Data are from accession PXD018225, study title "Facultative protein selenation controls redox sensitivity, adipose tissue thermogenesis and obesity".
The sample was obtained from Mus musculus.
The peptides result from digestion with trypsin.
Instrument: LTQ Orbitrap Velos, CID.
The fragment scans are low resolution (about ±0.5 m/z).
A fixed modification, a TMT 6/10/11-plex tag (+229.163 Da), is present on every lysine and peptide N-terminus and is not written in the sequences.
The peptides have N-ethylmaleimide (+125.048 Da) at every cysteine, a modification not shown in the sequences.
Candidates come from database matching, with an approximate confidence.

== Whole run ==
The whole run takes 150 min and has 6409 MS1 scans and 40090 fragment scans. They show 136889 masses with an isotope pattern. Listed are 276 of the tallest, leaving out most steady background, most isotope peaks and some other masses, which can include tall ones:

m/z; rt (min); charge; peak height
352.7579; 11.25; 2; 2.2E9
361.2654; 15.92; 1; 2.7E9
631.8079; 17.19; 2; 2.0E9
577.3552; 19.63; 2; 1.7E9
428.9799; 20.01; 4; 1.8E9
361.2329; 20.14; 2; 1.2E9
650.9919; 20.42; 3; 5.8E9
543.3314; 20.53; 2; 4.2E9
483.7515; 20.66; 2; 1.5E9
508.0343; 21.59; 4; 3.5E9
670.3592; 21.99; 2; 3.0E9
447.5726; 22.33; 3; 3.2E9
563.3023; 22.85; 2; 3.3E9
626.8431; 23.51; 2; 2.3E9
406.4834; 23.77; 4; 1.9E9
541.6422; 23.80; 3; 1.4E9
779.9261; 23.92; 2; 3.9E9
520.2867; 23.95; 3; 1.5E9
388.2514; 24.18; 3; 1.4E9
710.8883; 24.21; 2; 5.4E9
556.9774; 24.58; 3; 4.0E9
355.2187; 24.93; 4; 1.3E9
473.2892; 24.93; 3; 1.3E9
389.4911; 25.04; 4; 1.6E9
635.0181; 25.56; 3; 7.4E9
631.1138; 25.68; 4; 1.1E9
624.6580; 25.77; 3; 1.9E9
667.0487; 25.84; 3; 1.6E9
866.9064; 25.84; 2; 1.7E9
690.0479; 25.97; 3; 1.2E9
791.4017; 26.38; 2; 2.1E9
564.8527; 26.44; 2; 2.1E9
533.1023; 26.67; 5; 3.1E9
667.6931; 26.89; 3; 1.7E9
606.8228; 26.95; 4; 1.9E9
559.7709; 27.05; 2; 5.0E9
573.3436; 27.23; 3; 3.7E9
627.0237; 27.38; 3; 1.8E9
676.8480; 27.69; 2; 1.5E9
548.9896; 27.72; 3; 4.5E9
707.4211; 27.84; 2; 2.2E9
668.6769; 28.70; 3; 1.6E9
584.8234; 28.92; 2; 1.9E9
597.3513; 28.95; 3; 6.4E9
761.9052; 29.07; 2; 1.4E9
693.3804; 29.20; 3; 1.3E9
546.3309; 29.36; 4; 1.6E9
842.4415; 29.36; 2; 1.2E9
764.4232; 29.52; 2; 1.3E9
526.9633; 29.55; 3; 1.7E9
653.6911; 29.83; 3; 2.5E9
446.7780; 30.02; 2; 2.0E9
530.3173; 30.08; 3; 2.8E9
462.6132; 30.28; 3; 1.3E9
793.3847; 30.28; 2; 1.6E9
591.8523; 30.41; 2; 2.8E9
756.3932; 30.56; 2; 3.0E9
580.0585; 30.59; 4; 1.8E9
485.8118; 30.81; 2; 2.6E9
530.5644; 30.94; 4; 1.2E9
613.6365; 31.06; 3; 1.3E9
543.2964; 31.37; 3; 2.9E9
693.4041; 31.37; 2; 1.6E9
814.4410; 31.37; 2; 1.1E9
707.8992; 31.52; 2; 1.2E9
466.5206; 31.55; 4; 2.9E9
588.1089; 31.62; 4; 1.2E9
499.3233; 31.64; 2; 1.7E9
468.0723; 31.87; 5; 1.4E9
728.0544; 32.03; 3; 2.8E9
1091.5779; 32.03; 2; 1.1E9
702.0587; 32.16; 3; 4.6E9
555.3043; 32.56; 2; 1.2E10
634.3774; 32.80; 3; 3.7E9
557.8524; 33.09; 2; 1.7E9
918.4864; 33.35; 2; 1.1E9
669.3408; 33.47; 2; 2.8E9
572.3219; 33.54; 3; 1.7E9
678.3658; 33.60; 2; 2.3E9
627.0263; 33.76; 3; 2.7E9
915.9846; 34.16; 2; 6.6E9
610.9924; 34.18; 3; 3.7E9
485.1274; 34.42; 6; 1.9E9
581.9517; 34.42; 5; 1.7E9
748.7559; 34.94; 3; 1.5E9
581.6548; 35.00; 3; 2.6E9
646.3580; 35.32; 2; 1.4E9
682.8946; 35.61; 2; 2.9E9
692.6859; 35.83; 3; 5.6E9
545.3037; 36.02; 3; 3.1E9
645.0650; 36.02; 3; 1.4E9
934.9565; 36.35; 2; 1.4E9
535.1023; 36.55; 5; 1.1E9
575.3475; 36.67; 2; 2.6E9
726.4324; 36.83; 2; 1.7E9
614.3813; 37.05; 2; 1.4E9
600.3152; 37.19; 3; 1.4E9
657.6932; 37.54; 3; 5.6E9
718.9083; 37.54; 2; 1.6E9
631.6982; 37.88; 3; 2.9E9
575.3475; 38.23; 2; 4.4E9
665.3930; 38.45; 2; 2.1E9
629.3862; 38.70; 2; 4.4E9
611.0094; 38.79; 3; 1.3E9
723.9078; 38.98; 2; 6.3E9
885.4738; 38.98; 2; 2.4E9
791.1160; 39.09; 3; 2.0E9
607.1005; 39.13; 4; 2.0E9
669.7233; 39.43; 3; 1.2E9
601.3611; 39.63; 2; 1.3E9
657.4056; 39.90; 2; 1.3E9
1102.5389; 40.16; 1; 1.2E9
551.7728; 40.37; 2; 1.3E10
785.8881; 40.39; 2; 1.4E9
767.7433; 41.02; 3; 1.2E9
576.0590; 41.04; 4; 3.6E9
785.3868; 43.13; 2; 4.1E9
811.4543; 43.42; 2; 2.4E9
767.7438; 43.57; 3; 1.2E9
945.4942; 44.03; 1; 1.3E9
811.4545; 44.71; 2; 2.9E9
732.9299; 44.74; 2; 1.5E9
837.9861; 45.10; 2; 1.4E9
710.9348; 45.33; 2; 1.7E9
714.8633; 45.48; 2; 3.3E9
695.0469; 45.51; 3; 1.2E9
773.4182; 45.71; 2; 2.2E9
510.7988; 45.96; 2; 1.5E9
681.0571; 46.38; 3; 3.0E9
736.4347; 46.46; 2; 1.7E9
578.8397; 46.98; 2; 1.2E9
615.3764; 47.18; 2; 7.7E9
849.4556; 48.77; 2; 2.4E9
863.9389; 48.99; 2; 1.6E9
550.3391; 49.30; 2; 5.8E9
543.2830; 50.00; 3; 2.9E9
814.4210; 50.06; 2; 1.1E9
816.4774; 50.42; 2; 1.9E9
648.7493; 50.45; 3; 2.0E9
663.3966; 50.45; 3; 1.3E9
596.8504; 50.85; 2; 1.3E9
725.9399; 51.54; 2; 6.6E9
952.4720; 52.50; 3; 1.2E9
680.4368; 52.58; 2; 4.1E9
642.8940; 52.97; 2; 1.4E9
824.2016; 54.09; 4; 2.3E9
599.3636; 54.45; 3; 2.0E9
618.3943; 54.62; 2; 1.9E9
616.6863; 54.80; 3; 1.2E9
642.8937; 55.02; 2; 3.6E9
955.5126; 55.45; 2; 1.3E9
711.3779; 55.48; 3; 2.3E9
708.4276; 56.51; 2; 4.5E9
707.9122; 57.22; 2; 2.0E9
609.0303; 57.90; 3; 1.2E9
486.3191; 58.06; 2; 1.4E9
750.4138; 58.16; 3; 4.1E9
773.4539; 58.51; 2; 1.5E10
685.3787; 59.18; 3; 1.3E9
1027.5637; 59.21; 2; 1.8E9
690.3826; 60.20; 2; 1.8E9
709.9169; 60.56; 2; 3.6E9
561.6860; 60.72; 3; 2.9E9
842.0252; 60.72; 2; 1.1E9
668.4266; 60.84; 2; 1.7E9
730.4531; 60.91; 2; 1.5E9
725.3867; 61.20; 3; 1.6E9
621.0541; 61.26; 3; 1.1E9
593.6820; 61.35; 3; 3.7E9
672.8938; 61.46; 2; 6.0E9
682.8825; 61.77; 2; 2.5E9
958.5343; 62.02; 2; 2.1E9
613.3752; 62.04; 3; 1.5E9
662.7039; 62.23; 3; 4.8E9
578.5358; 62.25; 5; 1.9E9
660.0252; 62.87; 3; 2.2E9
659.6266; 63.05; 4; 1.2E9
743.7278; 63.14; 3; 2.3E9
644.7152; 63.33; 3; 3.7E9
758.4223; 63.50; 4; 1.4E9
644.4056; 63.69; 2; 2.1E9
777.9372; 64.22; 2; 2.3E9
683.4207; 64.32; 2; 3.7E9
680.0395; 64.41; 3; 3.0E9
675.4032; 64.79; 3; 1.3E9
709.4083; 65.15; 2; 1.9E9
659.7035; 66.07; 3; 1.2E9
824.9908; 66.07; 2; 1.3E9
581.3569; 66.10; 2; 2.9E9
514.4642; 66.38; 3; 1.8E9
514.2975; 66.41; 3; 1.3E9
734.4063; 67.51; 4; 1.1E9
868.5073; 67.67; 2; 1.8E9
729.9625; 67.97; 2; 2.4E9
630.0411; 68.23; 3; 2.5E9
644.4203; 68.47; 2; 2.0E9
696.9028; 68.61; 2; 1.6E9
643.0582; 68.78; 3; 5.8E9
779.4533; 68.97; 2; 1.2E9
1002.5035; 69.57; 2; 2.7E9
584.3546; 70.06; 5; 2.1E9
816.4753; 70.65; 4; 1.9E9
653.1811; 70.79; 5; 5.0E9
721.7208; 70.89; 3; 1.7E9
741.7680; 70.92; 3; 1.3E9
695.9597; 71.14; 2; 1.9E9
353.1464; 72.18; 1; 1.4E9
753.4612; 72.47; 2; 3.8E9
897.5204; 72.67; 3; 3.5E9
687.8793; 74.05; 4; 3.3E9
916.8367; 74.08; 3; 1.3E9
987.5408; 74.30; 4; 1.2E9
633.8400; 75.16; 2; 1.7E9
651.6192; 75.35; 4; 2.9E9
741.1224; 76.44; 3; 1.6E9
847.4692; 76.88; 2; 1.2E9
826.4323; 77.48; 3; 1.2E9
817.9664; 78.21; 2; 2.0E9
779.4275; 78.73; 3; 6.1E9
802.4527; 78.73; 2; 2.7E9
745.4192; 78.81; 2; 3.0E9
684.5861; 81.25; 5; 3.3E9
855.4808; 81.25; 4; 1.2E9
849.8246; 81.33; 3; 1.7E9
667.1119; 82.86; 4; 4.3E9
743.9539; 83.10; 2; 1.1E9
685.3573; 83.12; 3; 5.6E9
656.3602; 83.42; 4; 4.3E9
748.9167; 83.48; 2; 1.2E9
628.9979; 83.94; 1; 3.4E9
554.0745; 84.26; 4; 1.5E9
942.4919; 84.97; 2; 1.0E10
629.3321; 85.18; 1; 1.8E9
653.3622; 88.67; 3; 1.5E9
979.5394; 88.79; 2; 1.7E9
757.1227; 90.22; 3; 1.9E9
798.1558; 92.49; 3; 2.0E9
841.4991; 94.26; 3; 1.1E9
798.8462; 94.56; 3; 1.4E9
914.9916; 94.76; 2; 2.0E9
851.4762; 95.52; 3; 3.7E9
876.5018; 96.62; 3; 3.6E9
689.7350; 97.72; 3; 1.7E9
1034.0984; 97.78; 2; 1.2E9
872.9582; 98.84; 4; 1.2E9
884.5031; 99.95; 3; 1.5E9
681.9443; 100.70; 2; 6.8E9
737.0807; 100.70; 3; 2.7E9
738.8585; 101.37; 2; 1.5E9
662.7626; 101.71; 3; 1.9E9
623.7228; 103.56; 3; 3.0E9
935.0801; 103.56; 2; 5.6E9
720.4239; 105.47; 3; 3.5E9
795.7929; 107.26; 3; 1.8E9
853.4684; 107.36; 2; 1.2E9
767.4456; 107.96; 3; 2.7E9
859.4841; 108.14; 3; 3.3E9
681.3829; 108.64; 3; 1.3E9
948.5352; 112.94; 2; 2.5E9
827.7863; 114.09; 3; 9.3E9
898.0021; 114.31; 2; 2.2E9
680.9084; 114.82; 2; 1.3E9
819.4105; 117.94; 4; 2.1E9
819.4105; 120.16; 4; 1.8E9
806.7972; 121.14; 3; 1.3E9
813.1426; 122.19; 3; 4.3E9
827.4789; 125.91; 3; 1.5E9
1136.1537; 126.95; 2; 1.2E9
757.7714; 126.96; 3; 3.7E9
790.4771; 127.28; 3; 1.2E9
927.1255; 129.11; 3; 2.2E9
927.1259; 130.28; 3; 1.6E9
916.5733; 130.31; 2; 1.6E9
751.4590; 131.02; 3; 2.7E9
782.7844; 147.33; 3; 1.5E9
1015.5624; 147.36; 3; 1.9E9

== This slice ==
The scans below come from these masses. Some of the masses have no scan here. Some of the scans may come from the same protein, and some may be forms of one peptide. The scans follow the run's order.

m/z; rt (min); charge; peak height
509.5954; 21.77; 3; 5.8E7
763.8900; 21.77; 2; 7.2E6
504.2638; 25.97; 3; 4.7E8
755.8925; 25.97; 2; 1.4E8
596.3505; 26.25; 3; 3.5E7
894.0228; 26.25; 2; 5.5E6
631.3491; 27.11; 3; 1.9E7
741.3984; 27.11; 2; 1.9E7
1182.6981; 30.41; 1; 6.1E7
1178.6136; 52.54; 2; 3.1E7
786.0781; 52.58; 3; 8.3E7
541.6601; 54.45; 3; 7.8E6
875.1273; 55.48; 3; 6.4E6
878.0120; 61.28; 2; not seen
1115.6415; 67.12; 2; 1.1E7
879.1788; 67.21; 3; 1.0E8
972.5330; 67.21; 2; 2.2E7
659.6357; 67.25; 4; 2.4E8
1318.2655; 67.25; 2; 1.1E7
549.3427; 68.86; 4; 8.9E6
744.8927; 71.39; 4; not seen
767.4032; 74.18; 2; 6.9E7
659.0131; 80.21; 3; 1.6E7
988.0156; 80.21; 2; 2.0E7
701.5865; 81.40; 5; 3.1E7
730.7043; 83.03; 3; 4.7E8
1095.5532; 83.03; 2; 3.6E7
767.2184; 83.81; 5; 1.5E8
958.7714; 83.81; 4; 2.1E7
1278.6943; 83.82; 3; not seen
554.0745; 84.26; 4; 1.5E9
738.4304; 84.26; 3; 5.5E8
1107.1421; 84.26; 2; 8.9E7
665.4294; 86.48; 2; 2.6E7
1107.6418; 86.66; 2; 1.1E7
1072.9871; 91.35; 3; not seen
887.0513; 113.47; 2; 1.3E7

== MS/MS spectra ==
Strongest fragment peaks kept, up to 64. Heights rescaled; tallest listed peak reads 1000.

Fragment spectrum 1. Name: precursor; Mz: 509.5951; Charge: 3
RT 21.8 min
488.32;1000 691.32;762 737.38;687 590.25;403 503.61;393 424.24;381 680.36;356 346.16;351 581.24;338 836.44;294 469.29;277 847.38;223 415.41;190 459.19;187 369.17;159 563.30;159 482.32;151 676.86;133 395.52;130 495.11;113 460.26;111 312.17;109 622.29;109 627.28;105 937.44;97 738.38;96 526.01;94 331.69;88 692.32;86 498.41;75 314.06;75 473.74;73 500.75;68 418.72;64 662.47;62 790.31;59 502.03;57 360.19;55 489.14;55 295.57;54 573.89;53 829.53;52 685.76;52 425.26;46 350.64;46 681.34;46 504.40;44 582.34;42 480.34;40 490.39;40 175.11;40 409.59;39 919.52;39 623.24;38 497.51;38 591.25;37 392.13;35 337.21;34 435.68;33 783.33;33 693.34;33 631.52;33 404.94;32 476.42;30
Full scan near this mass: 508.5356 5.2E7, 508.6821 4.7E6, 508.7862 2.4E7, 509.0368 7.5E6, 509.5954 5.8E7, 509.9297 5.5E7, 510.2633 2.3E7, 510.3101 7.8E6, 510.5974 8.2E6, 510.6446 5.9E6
Peptide call: SYTVGVTMM[Oxidation]HR
Match probability: 90%
Also possible: SYTVGVTM[Oxidation]MHR, 10%
Fragment annotation for the leading candidate:
y1: 175.11
y4(2+): 295.57
y2: 312.17
y5(2+): 346.16
b5-H2O(2+): 360.19
b5(2+): 369.17
y6(2+): 395.52
y7-H2O(2+): 415.41
b6(2+): 418.72
y7(2+): 424.24
y3: 459.19
b7(2+): 469.29
y8(2+): 473.74
b2: 480.34
prec-H2O(3+): 503.61
b8-H2O(2+): 526.01
b3-H2O: 563.30
b3: 581.24
b3 iso1: 582.34
y4: 590.25
y4 iso1: 591.25
b10(2+): 676.86
b4: 680.36
b4 iso1: 681.34
y5: 691.32
y5 iso1: 692.32
b5: 737.38
b5 iso1: 738.38
y6: 790.31
b6: 836.44
y7: 847.38
b7-H2O: 919.52
b7: 937.44

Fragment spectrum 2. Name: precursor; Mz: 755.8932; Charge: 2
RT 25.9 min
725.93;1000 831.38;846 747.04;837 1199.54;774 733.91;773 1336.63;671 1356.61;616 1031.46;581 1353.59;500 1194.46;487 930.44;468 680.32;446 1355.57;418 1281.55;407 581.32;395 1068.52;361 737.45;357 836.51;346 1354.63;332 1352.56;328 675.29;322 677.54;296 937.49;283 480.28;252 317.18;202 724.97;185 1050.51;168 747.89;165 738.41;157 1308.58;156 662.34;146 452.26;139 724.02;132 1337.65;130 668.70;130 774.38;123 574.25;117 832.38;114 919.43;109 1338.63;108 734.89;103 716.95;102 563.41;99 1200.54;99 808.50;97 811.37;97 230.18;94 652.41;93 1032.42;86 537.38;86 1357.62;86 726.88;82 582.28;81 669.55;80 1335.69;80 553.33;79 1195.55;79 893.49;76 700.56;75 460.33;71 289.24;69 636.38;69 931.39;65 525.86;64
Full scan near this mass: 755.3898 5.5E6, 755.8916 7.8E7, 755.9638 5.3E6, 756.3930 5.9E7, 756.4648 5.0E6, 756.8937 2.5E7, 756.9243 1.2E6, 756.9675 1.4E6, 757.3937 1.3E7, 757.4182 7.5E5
Compared with scan 1, the neutral mass is about 15.99 Da lighter. Recurring here: that scan's b2, b3, b4, b5, b6 and b7. Moved by the same mass: scan 1's y4 to 574.25, y5 to 675.29, y6 to 774.38, y7 to 831.38.
Peptide call: SYTVGVTMMHR
Match probability: 99%
Also possible: none close
Fragment annotation:
a1: 289.24
b1: 317.18
a2: 452.26
b2: 480.28
a3: 553.33
b3-H2O: 563.41
y4: 574.25
b3: 581.32
b3 iso1: 582.28
a4: 652.41
b4-H2O: 662.34
y5: 675.29
b4: 680.32
b5: 737.45
b5 iso1: 738.41
prec-H2O(2+): 747.04
y6: 774.38
a6: 808.50
y7: 831.38
y7 iso1: 832.38
b6: 836.51
b7-H2O: 919.43
y8: 930.44
y8 iso1: 931.39
b7: 937.49
y9: 1031.46
y9 iso1: 1032.42
b8-H2O: 1050.51
b8: 1068.52
y10: 1194.46
y10 iso1: 1195.55
b9: 1199.54
b9 iso1: 1200.54
b10: 1336.63
b10 iso1: 1337.65

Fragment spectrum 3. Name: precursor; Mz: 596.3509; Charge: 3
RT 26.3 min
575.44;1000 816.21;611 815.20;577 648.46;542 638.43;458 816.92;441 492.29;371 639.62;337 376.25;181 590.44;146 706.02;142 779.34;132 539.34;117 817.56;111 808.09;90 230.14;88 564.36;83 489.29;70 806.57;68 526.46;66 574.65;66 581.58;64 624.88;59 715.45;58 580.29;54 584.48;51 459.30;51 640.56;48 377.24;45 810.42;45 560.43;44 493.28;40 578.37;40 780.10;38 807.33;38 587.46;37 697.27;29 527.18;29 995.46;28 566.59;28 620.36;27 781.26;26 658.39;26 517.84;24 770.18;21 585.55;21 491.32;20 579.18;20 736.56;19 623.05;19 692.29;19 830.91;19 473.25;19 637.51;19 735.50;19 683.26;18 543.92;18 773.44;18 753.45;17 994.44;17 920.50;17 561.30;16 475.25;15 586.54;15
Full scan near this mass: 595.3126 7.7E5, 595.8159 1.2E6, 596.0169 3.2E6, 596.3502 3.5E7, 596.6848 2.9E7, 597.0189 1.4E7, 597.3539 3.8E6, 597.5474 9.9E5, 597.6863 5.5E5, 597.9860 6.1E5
Peptide call: FDQKGDVYK
Match probability: 99%
Also possible: none close
Fragment annotation:
y1: 376.25
b4(2+): 489.29
b2: 492.29
b2 iso1: 493.28
b5(2+): 517.84
y2: 539.34
b6(2+): 575.44
y6(2+): 584.48
prec-H2O(3+): 590.44
b7(2+): 624.88
y3: 638.43
y7(2+): 648.46
y8(2+): 706.02
y4: 753.45
y5: 810.42

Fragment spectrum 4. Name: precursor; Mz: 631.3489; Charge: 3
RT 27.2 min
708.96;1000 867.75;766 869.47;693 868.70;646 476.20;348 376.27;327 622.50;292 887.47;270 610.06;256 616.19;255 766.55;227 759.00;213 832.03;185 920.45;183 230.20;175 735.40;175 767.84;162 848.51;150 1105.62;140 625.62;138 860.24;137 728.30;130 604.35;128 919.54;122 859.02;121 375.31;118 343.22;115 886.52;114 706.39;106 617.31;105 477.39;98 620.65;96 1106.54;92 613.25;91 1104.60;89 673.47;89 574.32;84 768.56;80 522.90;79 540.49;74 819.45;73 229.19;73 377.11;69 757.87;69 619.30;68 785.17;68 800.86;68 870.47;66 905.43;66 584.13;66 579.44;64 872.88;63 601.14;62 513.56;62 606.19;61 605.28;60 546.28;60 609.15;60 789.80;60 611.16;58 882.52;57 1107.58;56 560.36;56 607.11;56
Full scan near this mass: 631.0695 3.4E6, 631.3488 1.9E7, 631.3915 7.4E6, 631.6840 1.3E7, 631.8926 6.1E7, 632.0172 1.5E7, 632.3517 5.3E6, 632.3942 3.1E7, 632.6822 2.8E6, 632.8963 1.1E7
Peptide call: MDAGMIGNQVNRK
Match probability: 99%
Also possible: none close
Fragment annotation:
y1: 376.27
y1 iso1: 377.11
b2: 476.20
b2 iso1: 477.39
y7(2+): 522.90
b9(2+): 574.32
y8(2+): 579.44
b4: 604.35
b4 iso1: 605.28
prec-H2O(3+): 625.62
y10(2+): 673.47
y11(2+): 708.96
b5: 735.40
b12(2+): 759.00
y12(2+): 766.55
b6: 848.51
b7-H2O: 887.47
b7: 905.43

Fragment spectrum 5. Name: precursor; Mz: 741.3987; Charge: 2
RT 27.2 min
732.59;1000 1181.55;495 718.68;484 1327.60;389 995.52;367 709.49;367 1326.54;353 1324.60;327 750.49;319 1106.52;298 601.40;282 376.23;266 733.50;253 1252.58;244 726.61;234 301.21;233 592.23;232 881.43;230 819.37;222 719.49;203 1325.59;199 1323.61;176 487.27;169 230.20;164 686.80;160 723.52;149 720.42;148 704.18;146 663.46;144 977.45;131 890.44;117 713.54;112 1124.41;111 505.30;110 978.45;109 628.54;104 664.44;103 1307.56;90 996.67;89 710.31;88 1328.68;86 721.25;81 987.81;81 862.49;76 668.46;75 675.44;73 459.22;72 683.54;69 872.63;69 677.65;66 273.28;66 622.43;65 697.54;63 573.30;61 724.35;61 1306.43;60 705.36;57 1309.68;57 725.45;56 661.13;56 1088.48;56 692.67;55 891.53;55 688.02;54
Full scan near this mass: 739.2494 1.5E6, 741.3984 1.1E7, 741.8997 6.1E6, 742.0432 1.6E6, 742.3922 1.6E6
Peptide call: AWNMSASEK
Match probability: 99%
Also possible: none close
Fragment annotation:
a1: 273.28
b1: 301.21
y1: 376.23
a2: 459.22
b2: 487.27
y2: 505.30
a3: 573.30
y3: 592.23
b3: 601.40
y4: 663.46
prec-H2O(2+): 732.59
y5: 750.49
b5: 819.37
a6: 862.49
y6: 881.43
b6: 890.44
b6 iso1: 891.53
b7: 977.45
y7: 995.52
y7 iso1: 996.67
b8-H2O: 1088.48
b8: 1106.52
y8: 1181.55

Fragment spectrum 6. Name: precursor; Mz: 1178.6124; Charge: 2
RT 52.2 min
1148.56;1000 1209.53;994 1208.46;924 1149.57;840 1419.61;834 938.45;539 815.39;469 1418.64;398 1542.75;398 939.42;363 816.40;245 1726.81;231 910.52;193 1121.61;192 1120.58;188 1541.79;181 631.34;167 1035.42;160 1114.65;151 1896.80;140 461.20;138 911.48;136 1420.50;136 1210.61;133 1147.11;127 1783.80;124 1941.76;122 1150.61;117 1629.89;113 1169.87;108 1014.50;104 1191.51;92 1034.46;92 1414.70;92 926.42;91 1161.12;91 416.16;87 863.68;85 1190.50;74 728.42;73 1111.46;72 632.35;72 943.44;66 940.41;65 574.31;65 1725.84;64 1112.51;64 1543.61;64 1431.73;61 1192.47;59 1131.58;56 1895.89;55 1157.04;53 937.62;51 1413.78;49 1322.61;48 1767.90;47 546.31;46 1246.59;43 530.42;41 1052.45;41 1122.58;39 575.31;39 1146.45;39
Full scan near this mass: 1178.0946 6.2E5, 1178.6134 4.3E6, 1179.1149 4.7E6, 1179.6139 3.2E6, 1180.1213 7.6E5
Peptide call: GEGTGPPLPLPPAQPGAEGGGDR
Match probability: 99%
Also possible: none close
Fragment annotation:
b2: 416.16
y5: 461.20
a4: 546.31
b4: 574.31
b5: 631.34
b5 iso1: 632.35
b6: 728.42
y9: 815.39
y9 iso1: 816.40
y18(2+): 863.68
a8: 910.52
y10-NH3: 926.42
b8: 938.45
b8 iso1: 939.42
y10: 943.44
y11: 1014.50
b9 or y22(2+): 1035.42
y12: 1111.46
y12 iso1: 1112.51
a10: 1120.58
b10-NH3: 1131.58
b10: 1148.56
b10 iso1: 1149.57
prec-H2O(2+): 1169.87
y13-H2O: 1190.50
y13-NH3: 1191.51
y13-NH3 iso1: 1192.47
y13: 1208.46
b13: 1413.78
y15: 1418.64
b14: 1541.79
y18: 1725.84
b18: 1895.89

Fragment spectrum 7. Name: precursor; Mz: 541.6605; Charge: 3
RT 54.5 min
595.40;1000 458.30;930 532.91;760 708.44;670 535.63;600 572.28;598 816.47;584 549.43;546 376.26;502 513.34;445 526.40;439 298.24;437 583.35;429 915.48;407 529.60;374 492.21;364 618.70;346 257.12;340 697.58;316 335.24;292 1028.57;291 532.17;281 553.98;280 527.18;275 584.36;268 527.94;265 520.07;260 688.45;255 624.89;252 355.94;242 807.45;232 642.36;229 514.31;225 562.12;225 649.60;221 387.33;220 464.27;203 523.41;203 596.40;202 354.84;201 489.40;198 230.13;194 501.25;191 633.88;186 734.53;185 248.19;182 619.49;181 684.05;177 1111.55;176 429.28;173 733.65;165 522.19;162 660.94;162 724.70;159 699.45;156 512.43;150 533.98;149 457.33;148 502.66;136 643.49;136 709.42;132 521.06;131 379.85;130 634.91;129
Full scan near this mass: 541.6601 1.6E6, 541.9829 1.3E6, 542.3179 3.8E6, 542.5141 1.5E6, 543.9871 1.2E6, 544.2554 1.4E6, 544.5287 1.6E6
Peptide call: AAEAPFVIHAVIR
Match probability: 99%
Also possible: none close
Fragment annotation:
y5(2+): 298.24
y6(2+): 354.84
y3: 387.33
y4: 458.30
b3: 501.25
y9(2+): 526.40
prec-H2O(3+): 535.63
y10(2+): 562.12
b4: 572.28
b9(2+): 583.35
y5: 595.40
y5 iso1: 596.40
b10(2+): 618.70
y6: 708.44
y6 iso1: 709.42
y7: 807.45
b6: 816.47
b7: 915.48
b8: 1028.57

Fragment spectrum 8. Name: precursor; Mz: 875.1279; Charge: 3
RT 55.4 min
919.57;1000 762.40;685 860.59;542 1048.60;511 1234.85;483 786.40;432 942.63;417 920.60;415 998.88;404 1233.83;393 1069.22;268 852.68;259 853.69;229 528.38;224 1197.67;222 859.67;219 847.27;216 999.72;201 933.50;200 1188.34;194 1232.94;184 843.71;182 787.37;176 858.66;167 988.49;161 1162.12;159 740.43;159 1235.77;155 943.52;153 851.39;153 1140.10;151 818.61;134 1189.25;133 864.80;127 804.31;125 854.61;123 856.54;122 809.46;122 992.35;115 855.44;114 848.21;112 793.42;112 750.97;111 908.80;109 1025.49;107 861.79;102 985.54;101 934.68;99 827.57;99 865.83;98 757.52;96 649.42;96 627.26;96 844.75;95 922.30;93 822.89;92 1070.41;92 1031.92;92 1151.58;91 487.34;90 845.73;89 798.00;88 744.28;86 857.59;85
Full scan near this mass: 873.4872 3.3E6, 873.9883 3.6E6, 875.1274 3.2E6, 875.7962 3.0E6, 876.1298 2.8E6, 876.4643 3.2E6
Peptide call: AGESPDKCTYTFIVPQQR
Match probability: 99%
Also possible: none close
Fragment annotation:
b3: 487.34
y4: 528.38
y5 or y10(2+): 627.26
y6: 740.43
b6: 786.40
b6 iso1: 787.37
b10(2+): 818.61
y12(2+): 919.57
b12(2+): 942.63
y8: 988.49
b13(2+): 998.88
y14(2+): 1025.49
b14(2+): 1048.60
y15(2+): 1069.22
y9: 1151.58
y17(2+): 1162.12

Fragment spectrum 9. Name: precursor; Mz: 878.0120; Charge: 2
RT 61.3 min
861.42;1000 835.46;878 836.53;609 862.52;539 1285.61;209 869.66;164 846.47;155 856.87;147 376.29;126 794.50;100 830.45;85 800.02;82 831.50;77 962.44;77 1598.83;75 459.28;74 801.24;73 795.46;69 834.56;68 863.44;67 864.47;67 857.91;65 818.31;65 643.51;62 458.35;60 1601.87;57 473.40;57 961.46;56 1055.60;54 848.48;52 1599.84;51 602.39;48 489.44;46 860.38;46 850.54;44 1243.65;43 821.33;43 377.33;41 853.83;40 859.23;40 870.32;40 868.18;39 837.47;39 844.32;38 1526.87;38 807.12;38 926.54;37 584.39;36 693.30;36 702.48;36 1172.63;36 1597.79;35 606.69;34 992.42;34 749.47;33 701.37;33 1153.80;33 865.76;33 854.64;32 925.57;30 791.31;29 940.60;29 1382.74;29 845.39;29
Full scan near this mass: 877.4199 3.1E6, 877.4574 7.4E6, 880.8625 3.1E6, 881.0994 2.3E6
Peptide call: LQMVEMPLAHK
Match probability: 90%
Also possible: none close
Fragment annotation:
y1: 376.29
y1 iso1: 377.33
b3: 602.39
b4: 701.37
y5: 794.50
b5: 830.45
y6: 925.57
b6: 961.46

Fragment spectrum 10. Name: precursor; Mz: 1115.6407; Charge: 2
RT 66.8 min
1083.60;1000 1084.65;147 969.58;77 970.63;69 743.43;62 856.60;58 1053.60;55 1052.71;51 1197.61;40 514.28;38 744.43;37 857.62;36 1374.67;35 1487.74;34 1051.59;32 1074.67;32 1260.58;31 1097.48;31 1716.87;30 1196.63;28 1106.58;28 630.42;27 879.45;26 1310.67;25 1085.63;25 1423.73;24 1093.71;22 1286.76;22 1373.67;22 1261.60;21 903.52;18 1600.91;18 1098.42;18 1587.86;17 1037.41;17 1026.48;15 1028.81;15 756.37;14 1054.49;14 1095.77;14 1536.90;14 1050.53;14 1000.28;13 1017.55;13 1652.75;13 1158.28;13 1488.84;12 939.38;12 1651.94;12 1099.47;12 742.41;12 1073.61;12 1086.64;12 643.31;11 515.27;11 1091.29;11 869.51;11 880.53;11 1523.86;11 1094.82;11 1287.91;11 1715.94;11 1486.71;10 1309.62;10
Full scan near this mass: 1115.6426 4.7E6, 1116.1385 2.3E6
Peptide call: LSSLIILM[Oxidation]PHHVEPLER with an M+1 precursor
Match probability: 85%
Also possible: none close
Fragment annotation:
y4: 514.28
y4 iso1: 515.27
b4: 630.42
y5: 643.31
y6: 742.41
b5: 743.43
b5 iso1: 744.43
b6: 856.60
b6 iso1: 857.62
y7: 879.45
y7 iso1: 880.53
b7: 969.58
y10: 1260.58
y10 iso1: 1261.60
y11: 1373.67
b11: 1487.74
b11 iso1: 1488.84
b13: 1715.94

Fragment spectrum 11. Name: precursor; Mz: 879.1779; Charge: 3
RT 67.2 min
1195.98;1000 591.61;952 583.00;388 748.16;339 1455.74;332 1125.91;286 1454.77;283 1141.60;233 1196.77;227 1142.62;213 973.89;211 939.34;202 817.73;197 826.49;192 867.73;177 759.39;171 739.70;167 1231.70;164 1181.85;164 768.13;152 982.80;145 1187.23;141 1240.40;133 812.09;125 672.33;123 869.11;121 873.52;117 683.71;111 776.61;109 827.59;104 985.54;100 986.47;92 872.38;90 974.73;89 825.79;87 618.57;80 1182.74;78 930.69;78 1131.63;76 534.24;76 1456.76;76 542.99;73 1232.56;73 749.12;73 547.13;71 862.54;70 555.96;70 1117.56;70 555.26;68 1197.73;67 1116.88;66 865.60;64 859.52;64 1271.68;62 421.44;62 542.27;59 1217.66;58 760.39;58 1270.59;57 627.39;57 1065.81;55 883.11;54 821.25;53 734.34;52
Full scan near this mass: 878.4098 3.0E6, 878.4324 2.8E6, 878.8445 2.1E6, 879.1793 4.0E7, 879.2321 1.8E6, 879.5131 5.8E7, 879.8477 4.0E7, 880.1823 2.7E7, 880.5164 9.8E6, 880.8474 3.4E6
Peptide call: RLVSRPQDALEGVILSPSLEAR
Match probability: 99%
Also possible: none close
Fragment annotation:
b5(2+): 421.44
y10(2+): 542.99
b8(2+): 591.61
y6: 672.33
b11(2+): 748.16
y7: 759.39
y7 iso1: 760.39
b12(2+) or y15-H2O(2+): 776.61
b13(2+): 825.79
y8: 872.38
b15(2+): 939.34
b16(2+): 982.80
y9: 985.54
y21(2+): 1125.91
b19(2+): 1131.63
y11: 1141.60
y11 iso1: 1142.62
b20(2+): 1195.98
b21(2+): 1231.70
y12: 1270.59
y14: 1454.77

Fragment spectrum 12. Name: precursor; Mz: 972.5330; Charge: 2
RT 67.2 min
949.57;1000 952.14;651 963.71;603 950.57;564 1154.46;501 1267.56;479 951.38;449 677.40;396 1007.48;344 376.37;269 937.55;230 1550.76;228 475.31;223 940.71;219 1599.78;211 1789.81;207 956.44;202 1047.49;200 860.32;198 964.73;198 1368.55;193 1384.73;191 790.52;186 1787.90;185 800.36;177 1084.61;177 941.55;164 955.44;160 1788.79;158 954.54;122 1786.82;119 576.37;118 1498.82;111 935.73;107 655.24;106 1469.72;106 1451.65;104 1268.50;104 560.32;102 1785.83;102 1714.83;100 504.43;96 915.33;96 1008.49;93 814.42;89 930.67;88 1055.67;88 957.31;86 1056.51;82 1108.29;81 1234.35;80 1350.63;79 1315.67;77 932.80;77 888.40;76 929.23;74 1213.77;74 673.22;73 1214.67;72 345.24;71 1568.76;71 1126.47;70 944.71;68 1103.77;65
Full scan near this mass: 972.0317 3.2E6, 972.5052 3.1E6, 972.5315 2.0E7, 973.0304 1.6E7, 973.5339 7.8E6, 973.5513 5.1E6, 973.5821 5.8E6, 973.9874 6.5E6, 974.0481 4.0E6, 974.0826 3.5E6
Peptide call: DTNGS[Formyl]QFFITTVK
Match probability: 85%
Also possible: none close
Fragment annotation:
b1: 345.24
y1: 376.37
y2: 475.31
b3: 560.32
y3: 576.37
y4: 677.40
y5: 790.52
y12(2+): 800.36
b6: 860.32
y6: 937.55
prec-H2O(2+): 963.71
b7: 1007.48
b7 iso1: 1008.49
y7: 1084.61
a8: 1126.47
b8: 1154.46
b9: 1267.56
b9 iso1: 1268.50
b10-H2O: 1350.63
b10: 1368.55
y10: 1384.73
b11-H2O: 1451.65
b11: 1469.72
y11: 1498.82
b12-H2O: 1550.76
b12: 1568.76
y12: 1599.78

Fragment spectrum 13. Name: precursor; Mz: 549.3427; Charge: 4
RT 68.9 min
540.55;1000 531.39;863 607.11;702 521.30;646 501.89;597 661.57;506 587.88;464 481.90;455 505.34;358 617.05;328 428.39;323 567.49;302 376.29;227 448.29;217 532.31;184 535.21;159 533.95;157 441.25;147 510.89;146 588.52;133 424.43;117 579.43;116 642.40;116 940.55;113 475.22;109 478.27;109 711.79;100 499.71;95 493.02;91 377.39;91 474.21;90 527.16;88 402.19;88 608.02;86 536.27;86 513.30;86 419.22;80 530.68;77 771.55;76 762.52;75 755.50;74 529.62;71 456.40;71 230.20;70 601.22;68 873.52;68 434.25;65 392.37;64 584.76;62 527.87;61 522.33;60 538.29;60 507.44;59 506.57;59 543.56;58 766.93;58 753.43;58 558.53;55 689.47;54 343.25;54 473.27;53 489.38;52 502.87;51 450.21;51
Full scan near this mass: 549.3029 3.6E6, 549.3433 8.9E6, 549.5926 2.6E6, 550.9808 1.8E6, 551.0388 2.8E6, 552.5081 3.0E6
Peptide call: SLLQTTFLVDNKK
Match probability: 99%
Also possible: none close
Fragment annotation:
y1: 376.29
a2: 402.19
y3(2+): 424.43
b6-H2O(2+): 428.39
y8(3+): 475.22
y4(2+): 481.90
b7-H2O(2+): 501.89
b7(2+): 510.89
y5(2+): 531.39
b3: 543.56
b8(2+): 567.49
y6(2+): 587.88
b9(2+): 617.05
y7(2+): 661.57
y8(2+): 711.79
b5-NH3: 755.50
y9(2+): 762.52
b6: 873.52

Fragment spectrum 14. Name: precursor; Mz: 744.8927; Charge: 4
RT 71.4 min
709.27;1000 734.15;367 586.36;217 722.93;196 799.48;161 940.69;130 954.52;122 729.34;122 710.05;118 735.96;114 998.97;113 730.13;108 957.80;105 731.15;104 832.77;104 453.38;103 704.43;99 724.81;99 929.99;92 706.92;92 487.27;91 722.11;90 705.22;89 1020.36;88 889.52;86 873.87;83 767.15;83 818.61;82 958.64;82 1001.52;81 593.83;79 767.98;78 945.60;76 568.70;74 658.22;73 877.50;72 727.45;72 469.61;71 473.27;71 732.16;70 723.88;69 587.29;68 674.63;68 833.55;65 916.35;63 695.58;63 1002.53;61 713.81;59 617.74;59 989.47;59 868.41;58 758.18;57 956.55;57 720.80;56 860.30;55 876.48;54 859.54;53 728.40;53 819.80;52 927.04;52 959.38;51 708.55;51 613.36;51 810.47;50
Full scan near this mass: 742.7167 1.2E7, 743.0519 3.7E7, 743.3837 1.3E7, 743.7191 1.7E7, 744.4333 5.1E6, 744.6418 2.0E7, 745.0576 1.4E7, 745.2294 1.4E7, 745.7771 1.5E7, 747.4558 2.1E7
Peptide call: no peptide assigned

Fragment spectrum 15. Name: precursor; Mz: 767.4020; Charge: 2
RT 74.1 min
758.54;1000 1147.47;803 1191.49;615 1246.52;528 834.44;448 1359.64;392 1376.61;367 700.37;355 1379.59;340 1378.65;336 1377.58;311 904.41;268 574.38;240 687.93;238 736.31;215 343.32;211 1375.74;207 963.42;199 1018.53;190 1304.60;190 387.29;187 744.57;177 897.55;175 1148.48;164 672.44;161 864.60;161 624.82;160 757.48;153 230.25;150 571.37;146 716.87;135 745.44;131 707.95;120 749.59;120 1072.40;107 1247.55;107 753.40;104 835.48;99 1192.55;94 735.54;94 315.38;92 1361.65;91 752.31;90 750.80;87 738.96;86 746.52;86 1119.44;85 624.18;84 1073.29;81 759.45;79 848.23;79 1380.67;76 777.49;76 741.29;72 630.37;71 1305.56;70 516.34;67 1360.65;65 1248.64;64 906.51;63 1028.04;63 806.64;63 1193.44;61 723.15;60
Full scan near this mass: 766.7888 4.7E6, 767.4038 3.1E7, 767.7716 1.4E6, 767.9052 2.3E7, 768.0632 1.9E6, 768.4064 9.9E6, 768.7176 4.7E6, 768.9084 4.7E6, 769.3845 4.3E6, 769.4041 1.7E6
Peptide call: LCEGFNEVLR
Match probability: 99%
Also possible: none close
Fragment annotation:
b1: 343.32
y3: 387.29
y4: 516.34
b2: 571.37
y5: 630.37
a3: 672.44
b3: 700.37
b4: 757.48
prec-H2O(2+): 758.54
y6: 777.49
y7: 834.44
y7 iso1: 835.48
b5: 904.41
y8: 963.42
b6: 1018.53
b7: 1147.47
b7 iso1: 1148.48
y9: 1191.49
y9 iso1: 1192.55
b8: 1246.52
b8 iso1: 1247.55
b9: 1359.64
b9 iso1: 1360.65

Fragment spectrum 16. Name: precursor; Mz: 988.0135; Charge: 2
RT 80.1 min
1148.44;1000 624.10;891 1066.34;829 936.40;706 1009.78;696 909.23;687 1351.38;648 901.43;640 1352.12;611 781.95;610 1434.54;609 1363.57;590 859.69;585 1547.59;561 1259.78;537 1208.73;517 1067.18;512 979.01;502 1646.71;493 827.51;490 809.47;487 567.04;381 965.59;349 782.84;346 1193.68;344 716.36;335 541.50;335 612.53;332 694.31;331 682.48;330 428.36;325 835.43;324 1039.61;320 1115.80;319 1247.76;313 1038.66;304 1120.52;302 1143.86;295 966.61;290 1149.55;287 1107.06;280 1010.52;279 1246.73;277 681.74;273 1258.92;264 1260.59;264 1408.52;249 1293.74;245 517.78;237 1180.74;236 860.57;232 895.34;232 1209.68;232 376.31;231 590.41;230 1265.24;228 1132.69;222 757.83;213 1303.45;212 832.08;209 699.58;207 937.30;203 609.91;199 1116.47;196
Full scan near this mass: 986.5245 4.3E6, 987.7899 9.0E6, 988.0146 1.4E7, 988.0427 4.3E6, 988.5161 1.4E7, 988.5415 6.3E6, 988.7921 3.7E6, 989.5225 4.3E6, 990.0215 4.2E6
Peptide call: VVLASQPDLECGFSR
Match probability: 99%
Also possible: none close
Fragment annotation:
b2: 428.36
y11(2+): 682.48
y5: 694.31
b5: 699.58
b6-H2O: 809.47
b6: 827.51
y7: 936.40
y7 iso1: 937.30
prec-H2O(2+): 979.01
b8: 1039.61
y9: 1148.44
y9 iso1: 1149.55
y11: 1363.57
y12: 1434.54
y13: 1547.59
y14: 1646.71

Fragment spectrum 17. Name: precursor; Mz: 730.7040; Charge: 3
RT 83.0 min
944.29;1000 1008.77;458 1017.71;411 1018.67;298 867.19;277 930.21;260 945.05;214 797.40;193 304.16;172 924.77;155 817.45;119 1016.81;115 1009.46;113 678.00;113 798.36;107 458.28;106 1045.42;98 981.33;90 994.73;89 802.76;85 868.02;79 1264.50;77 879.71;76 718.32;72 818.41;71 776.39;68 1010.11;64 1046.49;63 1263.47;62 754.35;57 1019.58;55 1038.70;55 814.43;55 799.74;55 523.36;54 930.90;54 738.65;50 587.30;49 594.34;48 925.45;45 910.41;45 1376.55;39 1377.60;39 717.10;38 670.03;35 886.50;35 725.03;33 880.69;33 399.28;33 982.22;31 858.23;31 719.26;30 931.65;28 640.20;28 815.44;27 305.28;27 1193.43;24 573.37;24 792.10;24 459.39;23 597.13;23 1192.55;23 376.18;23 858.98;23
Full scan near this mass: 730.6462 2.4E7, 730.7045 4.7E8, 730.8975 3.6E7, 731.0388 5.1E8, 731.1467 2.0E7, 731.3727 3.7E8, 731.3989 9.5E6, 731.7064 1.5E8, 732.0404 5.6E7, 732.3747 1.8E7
Peptide call: IDEMVCFALPQREER
Match probability: 99%
Also possible: none close
Fragment annotation:
y2: 304.16
b2: 458.28
b2 iso1: 459.39
y9(2+): 573.37
b3: 587.30
b4: 718.32
b4 iso1: 719.26
y6-NH3: 797.40
y6-NH3 iso1: 798.36
y12(2+): 802.76
y6: 814.43
y6 iso1: 815.44
b5: 817.45
b5 iso1: 818.41
y13(2+): 867.19
y14(2+): 924.77
b13(2+): 944.29
b14(2+): 1008.77
b6: 1045.42
b6 iso1: 1046.49
b7: 1192.55
b8: 1263.47
b9: 1376.55
b9 iso1: 1377.60

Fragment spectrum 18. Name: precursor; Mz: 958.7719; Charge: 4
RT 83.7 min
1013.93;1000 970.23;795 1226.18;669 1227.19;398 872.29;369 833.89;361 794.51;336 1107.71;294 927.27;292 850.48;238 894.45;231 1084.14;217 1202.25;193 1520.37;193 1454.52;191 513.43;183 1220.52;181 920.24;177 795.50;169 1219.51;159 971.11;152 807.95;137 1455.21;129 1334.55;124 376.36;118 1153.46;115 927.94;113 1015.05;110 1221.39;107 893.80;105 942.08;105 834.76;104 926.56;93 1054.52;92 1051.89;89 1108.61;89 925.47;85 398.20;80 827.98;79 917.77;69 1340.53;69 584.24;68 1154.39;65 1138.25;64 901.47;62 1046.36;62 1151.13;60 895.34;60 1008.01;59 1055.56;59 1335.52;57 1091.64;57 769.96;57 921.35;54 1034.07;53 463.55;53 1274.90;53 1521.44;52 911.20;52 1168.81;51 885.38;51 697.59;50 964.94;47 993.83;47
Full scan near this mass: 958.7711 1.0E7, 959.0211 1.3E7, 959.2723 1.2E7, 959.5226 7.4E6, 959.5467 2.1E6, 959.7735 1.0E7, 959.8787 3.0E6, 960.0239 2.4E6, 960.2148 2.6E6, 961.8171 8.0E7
Compared with scan 9, this peptide measures about 2077.05 Da heavier. Recurring here: that scan's y1, y5 and y6.
Peptide call: TGLYNYYDDEKEKLQMVEMPLAHK
Match probability: 99%
Also possible: none close
Fragment annotation:
y1: 376.36
y6(2+): 463.55
y2: 513.43
y3: 584.24
y4: 697.59
y5: 794.51
y5 iso1: 795.50
y15(3+): 833.89
b15(3+): 850.48
y16(3+): 872.29
b11(2+): 911.20
y6: 925.47
y12(2+): 942.08
b18(3+): 970.23
b19(3+): 1013.93
y7: 1054.52
y7 iso1: 1055.56
y8: 1153.46
b8: 1219.51
b15(2+): 1274.90
b9: 1334.55
b9 iso1: 1335.52
b16(2+): 1340.53
b18(2+): 1454.52

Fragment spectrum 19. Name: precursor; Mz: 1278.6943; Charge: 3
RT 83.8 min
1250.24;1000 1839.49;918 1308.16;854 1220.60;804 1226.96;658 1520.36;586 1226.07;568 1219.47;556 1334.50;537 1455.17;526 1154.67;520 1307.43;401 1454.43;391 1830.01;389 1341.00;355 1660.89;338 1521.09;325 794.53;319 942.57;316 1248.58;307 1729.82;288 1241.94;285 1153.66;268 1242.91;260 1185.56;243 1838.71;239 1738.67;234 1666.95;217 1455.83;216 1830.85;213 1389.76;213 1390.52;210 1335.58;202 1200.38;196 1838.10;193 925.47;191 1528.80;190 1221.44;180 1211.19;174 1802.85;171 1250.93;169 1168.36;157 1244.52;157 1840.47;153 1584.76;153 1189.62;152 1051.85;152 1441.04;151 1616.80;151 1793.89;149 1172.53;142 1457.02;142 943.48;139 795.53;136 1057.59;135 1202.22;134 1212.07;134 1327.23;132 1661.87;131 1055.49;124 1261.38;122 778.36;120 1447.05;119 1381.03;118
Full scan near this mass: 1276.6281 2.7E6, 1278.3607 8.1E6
Peptide call: TGLYNYYDDEKEKLQ[Deamidated]MVEMPLAHK with an M+1 precursor
Match probability: 45%
Also possible: TGLYN[Deamidated]YYDDEKEKLQMVEMPLAHK with an M+1 precursor, 35%; TGLYNYYDDEKEKLQMVEMPLAHK with an M+2 precursor, 10%
Fragment annotation for the leading candidate:
b5: 778.36
y5: 794.53
y5 iso1: 795.53
y6: 925.47
y12(2+): 942.57
y8: 1153.66
y23(3+): 1168.36
y14(2+): 1185.56
b8: 1219.47
y15(2+): 1250.24
y16(2+): 1308.16
b9: 1334.50
b9 iso1: 1335.58
b16(2+): 1341.00
y18(2+): 1447.05
b18(2+): 1455.17
b19(2+): 1520.36
y19(2+): 1528.80
b22(2+): 1660.89
y21(2+): 1666.95
b23(2+): 1729.82
b11-H2O: 1802.85

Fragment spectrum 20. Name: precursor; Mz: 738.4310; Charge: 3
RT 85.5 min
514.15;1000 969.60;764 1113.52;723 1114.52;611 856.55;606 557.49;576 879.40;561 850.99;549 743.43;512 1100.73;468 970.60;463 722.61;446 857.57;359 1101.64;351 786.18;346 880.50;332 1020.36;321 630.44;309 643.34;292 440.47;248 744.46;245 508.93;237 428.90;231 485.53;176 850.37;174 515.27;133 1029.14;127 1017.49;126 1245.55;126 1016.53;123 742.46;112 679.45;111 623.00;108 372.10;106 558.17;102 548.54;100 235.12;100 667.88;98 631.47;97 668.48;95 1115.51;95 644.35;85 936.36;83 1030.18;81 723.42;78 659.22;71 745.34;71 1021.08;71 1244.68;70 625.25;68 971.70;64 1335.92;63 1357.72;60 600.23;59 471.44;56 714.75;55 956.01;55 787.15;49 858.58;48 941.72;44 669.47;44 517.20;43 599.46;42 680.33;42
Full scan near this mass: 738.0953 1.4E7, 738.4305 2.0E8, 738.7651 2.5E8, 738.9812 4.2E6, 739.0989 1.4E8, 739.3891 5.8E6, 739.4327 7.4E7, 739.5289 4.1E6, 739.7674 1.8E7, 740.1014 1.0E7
Peptide call: LSSLIILMPHHVEPLER
Match probability: 99%
Also possible: none close
Fragment annotation:
b6(2+): 428.90
y7(2+): 440.47
y8(2+): 508.93
y4: 514.15
y4 iso1: 515.27
b3: 517.20
y9(2+): 557.49
b9(2+): 599.46
y10(2+): 623.00
y5-H2O: 625.25
b4: 630.44
b4 iso1: 631.47
y5: 643.34
y5 iso1: 644.35
b10(2+): 667.88
y11(2+): 679.45
y6: 742.46
b5: 743.43
b5 iso1: 744.46
b12(2+): 786.18
b13(2+): 850.99
b6: 856.55
b6 iso1: 857.57
y7: 879.40
y7 iso1: 880.50
y16(2+): 936.36
b15(2+): 956.01
b7: 969.60
b7 iso1: 970.60
y8: 1016.53
b16(2+): 1020.36
b8: 1100.73
b8 iso1: 1101.64
y9: 1113.52
y9 iso1: 1114.52
y10: 1244.68
y11: 1357.72

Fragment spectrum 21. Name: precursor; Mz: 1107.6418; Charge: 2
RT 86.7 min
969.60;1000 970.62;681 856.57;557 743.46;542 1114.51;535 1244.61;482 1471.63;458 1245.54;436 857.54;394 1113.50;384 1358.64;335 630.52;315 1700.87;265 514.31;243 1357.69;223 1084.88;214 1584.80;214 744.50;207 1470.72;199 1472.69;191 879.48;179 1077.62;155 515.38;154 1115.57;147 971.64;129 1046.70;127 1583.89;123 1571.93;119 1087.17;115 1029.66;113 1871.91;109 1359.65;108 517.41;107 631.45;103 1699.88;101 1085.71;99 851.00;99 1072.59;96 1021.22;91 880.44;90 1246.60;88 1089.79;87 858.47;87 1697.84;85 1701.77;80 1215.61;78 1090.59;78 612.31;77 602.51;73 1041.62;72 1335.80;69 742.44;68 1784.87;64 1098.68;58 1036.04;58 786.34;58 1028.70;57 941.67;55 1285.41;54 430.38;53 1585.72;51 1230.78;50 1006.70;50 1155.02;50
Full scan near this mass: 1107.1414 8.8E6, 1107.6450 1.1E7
Peptide call: LSSLIILMPHHVEPLER with an M+1 precursor
Match probability: 99%
Also possible: none close
Fragment annotation:
b2: 430.38
y4: 514.31
b3: 517.41
a4: 602.51
b4-H2O: 612.31
b4: 630.52
b4 iso1: 631.45
y6: 742.44
b5: 743.46
b5 iso1: 744.50
b6: 856.57
b6 iso1: 857.54
y7: 879.48
y7 iso1: 880.44
a7: 941.67
b7: 969.60
b7 iso1: 970.62
y9: 1113.50
y10: 1244.61
y10 iso1: 1245.54
y11: 1357.69
y12: 1470.72
y13: 1583.89
b13: 1699.88

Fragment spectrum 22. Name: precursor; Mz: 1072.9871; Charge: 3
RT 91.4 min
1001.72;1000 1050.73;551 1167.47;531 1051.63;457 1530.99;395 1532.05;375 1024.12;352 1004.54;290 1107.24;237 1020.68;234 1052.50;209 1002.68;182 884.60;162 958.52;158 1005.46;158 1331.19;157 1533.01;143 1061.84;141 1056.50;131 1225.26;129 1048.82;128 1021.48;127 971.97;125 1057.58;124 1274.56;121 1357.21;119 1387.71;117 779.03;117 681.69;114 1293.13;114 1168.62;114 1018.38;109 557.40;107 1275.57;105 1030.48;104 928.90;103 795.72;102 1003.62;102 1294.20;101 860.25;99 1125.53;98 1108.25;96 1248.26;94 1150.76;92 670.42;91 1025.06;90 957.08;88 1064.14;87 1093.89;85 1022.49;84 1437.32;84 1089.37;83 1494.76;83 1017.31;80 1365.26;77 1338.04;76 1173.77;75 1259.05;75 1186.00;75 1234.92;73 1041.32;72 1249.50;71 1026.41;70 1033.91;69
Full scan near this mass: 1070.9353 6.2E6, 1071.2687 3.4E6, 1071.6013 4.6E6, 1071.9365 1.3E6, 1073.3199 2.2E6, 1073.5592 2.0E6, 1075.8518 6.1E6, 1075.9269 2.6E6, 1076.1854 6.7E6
Peptide call: DVIIVDSGKIEVEKPFAIAKE
Match probability: 99%
Also possible: none close
Fragment annotation:
b3: 557.40
b4: 670.42
y8(2+): 681.69
y10(2+): 795.72
y11(2+): 860.25
b6: 884.60
b13(2+): 928.90
y20(3+): 958.52
y7: 1004.54
y7 iso1: 1005.46
b20(3+): 1024.12
b14(2+): 1107.24
y15(2+): 1167.47
y17(2+): 1274.56
y18(2+): 1331.19
b19(2+): 1357.21
y19(2+): 1387.71
y20(2+): 1437.32

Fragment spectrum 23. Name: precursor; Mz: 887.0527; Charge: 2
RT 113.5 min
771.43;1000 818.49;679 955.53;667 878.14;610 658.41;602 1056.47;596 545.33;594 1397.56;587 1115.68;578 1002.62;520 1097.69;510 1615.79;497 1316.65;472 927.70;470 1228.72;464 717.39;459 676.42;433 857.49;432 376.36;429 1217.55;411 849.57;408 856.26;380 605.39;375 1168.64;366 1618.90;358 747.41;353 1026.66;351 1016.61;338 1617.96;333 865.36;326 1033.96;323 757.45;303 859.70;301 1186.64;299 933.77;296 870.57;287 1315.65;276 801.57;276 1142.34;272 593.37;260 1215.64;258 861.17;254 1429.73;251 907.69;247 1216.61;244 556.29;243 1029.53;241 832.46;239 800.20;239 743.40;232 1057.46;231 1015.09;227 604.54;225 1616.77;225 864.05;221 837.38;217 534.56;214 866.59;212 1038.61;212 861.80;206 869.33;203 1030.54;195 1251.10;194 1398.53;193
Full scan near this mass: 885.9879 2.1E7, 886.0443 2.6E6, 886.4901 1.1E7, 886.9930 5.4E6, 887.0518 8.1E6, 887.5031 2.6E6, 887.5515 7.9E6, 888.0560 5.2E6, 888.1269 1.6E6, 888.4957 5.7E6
Peptide call: SLDLLLAAAAATGK
Match probability: 99%
Also possible: none close
Fragment annotation:
y1: 376.36
b3: 545.33
y4: 605.39
b4: 658.41
y5: 676.42
a5: 743.40
y6: 747.41
b5: 771.43
y7: 818.49
prec-H2O(2+): 878.14
b7: 955.53
y9: 1002.62
b8: 1026.66
b9: 1097.69
y10: 1115.68
b10: 1168.64
y11: 1228.72

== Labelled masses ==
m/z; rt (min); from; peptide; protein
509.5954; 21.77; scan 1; SYTVGVTMM[Oxidation]HR (site uncertain); Serpinh1
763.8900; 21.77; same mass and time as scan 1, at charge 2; SYTVGVTMM[Oxidation]HR (site uncertain); Serpinh1
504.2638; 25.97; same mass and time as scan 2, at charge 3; SYTVGVTMMHR; Serpinh1
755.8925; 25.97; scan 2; SYTVGVTMMHR; Serpinh1
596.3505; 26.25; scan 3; FDQKGDVYK; Dbt
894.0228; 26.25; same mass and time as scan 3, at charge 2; FDQKGDVYK; Dbt
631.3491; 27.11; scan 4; MDAGMIGNQVNRK; Naa35
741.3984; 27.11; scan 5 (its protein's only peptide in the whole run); AWNMSASEK; Thnsl1 (rests on one peptide)
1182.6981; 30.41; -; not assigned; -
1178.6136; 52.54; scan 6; GEGTGPPLPLPPAQPGAEGGGDR; Atad3a
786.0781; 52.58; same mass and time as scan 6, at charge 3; GEGTGPPLPLPPAQPGAEGGGDR; Atad3a
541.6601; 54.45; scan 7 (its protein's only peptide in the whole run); AAEAPFVIHAVIR; Tmem231 (rests on one peptide)
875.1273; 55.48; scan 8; AGESPDKCTYTFIVPQQR; Angptl2
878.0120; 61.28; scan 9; LQMVEMPLAHK; Serpinh1
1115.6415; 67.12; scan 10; LSSLIILM[Oxidation]PHHVEPLER with an M+1 precursor; Serpinh1
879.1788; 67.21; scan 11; RLVSRPQDALEGVILSPSLEAR; Atad3a
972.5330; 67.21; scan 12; DTNGS[Formyl]QFFITTVK; Ppib
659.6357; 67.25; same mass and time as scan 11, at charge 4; RLVSRPQDALEGVILSPSLEAR; Atad3a
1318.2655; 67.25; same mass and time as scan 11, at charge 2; RLVSRPQDALEGVILSPSLEAR; Atad3a
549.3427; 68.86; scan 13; SLLQTTFLVDNKK; Naa35
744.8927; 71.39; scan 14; not assigned; -
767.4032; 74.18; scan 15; LCEGFNEVLR; Chchd2
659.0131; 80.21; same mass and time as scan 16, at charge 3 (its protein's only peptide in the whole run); VVLASQPDLECGFSR; Cpsf2 (rests on one peptide)
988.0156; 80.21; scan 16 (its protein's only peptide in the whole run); VVLASQPDLECGFSR; Cpsf2 (rests on one peptide)
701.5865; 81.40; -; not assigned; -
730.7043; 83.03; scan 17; IDEMVCFALPQREER; Atad3a
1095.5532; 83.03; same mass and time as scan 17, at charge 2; IDEMVCFALPQREER; Atad3a
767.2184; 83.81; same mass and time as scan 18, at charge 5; TGLYNYYDDEKEKLQMVEMPLAHK; Serpinh1
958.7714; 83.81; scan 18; TGLYNYYDDEKEKLQMVEMPLAHK; Serpinh1
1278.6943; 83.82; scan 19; TGLYNYYDDEKEKLQ[Deamidated]MVEMPLAHK with an M+1 precursor (uncertain); Serpinh1
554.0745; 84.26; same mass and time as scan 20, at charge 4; LSSLIILMPHHVEPLER; Serpinh1
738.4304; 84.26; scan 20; LSSLIILMPHHVEPLER; Serpinh1
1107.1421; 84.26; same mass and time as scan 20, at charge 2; LSSLIILMPHHVEPLER; Serpinh1
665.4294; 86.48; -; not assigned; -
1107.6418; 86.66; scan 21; LSSLIILMPHHVEPLER with an M+1 precursor; Serpinh1
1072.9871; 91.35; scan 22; DVIIVDSGKIEVEKPFAIAKE; Ppib
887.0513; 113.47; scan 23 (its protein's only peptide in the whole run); SLDLLLAAAAATGK; Med24 (rests on one peptide)

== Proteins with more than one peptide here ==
- Scans 1, 2, 9, 10, 18, 19, 20 and 21: 4 peptides of Serpin H1 (Serpinh1, P19324). These scans cover residues 228-279 of its 417 residues.
- Scans 4 and 13: 2 peptides of N-alpha-acetyltransferase 35, NatC auxiliary subunit (Naa35, Q6PHQ8). These scans cover residues 70-82 and 369-381 of its 725 residues.
- Scans 6, 11 and 17: 3 peptides of ATPase family AAA domain-containing protein 3A (Atad3a, Q925I1). These scans cover residues 12-34, 305-326 and 466-480 of its 591 residues.
- Scans 12 and 22: 2 peptides of Peptidyl-prolyl cis-trans isomerase B (Ppib, P24369). These scans cover residues 146-158 and 196-216 of its 216 residues.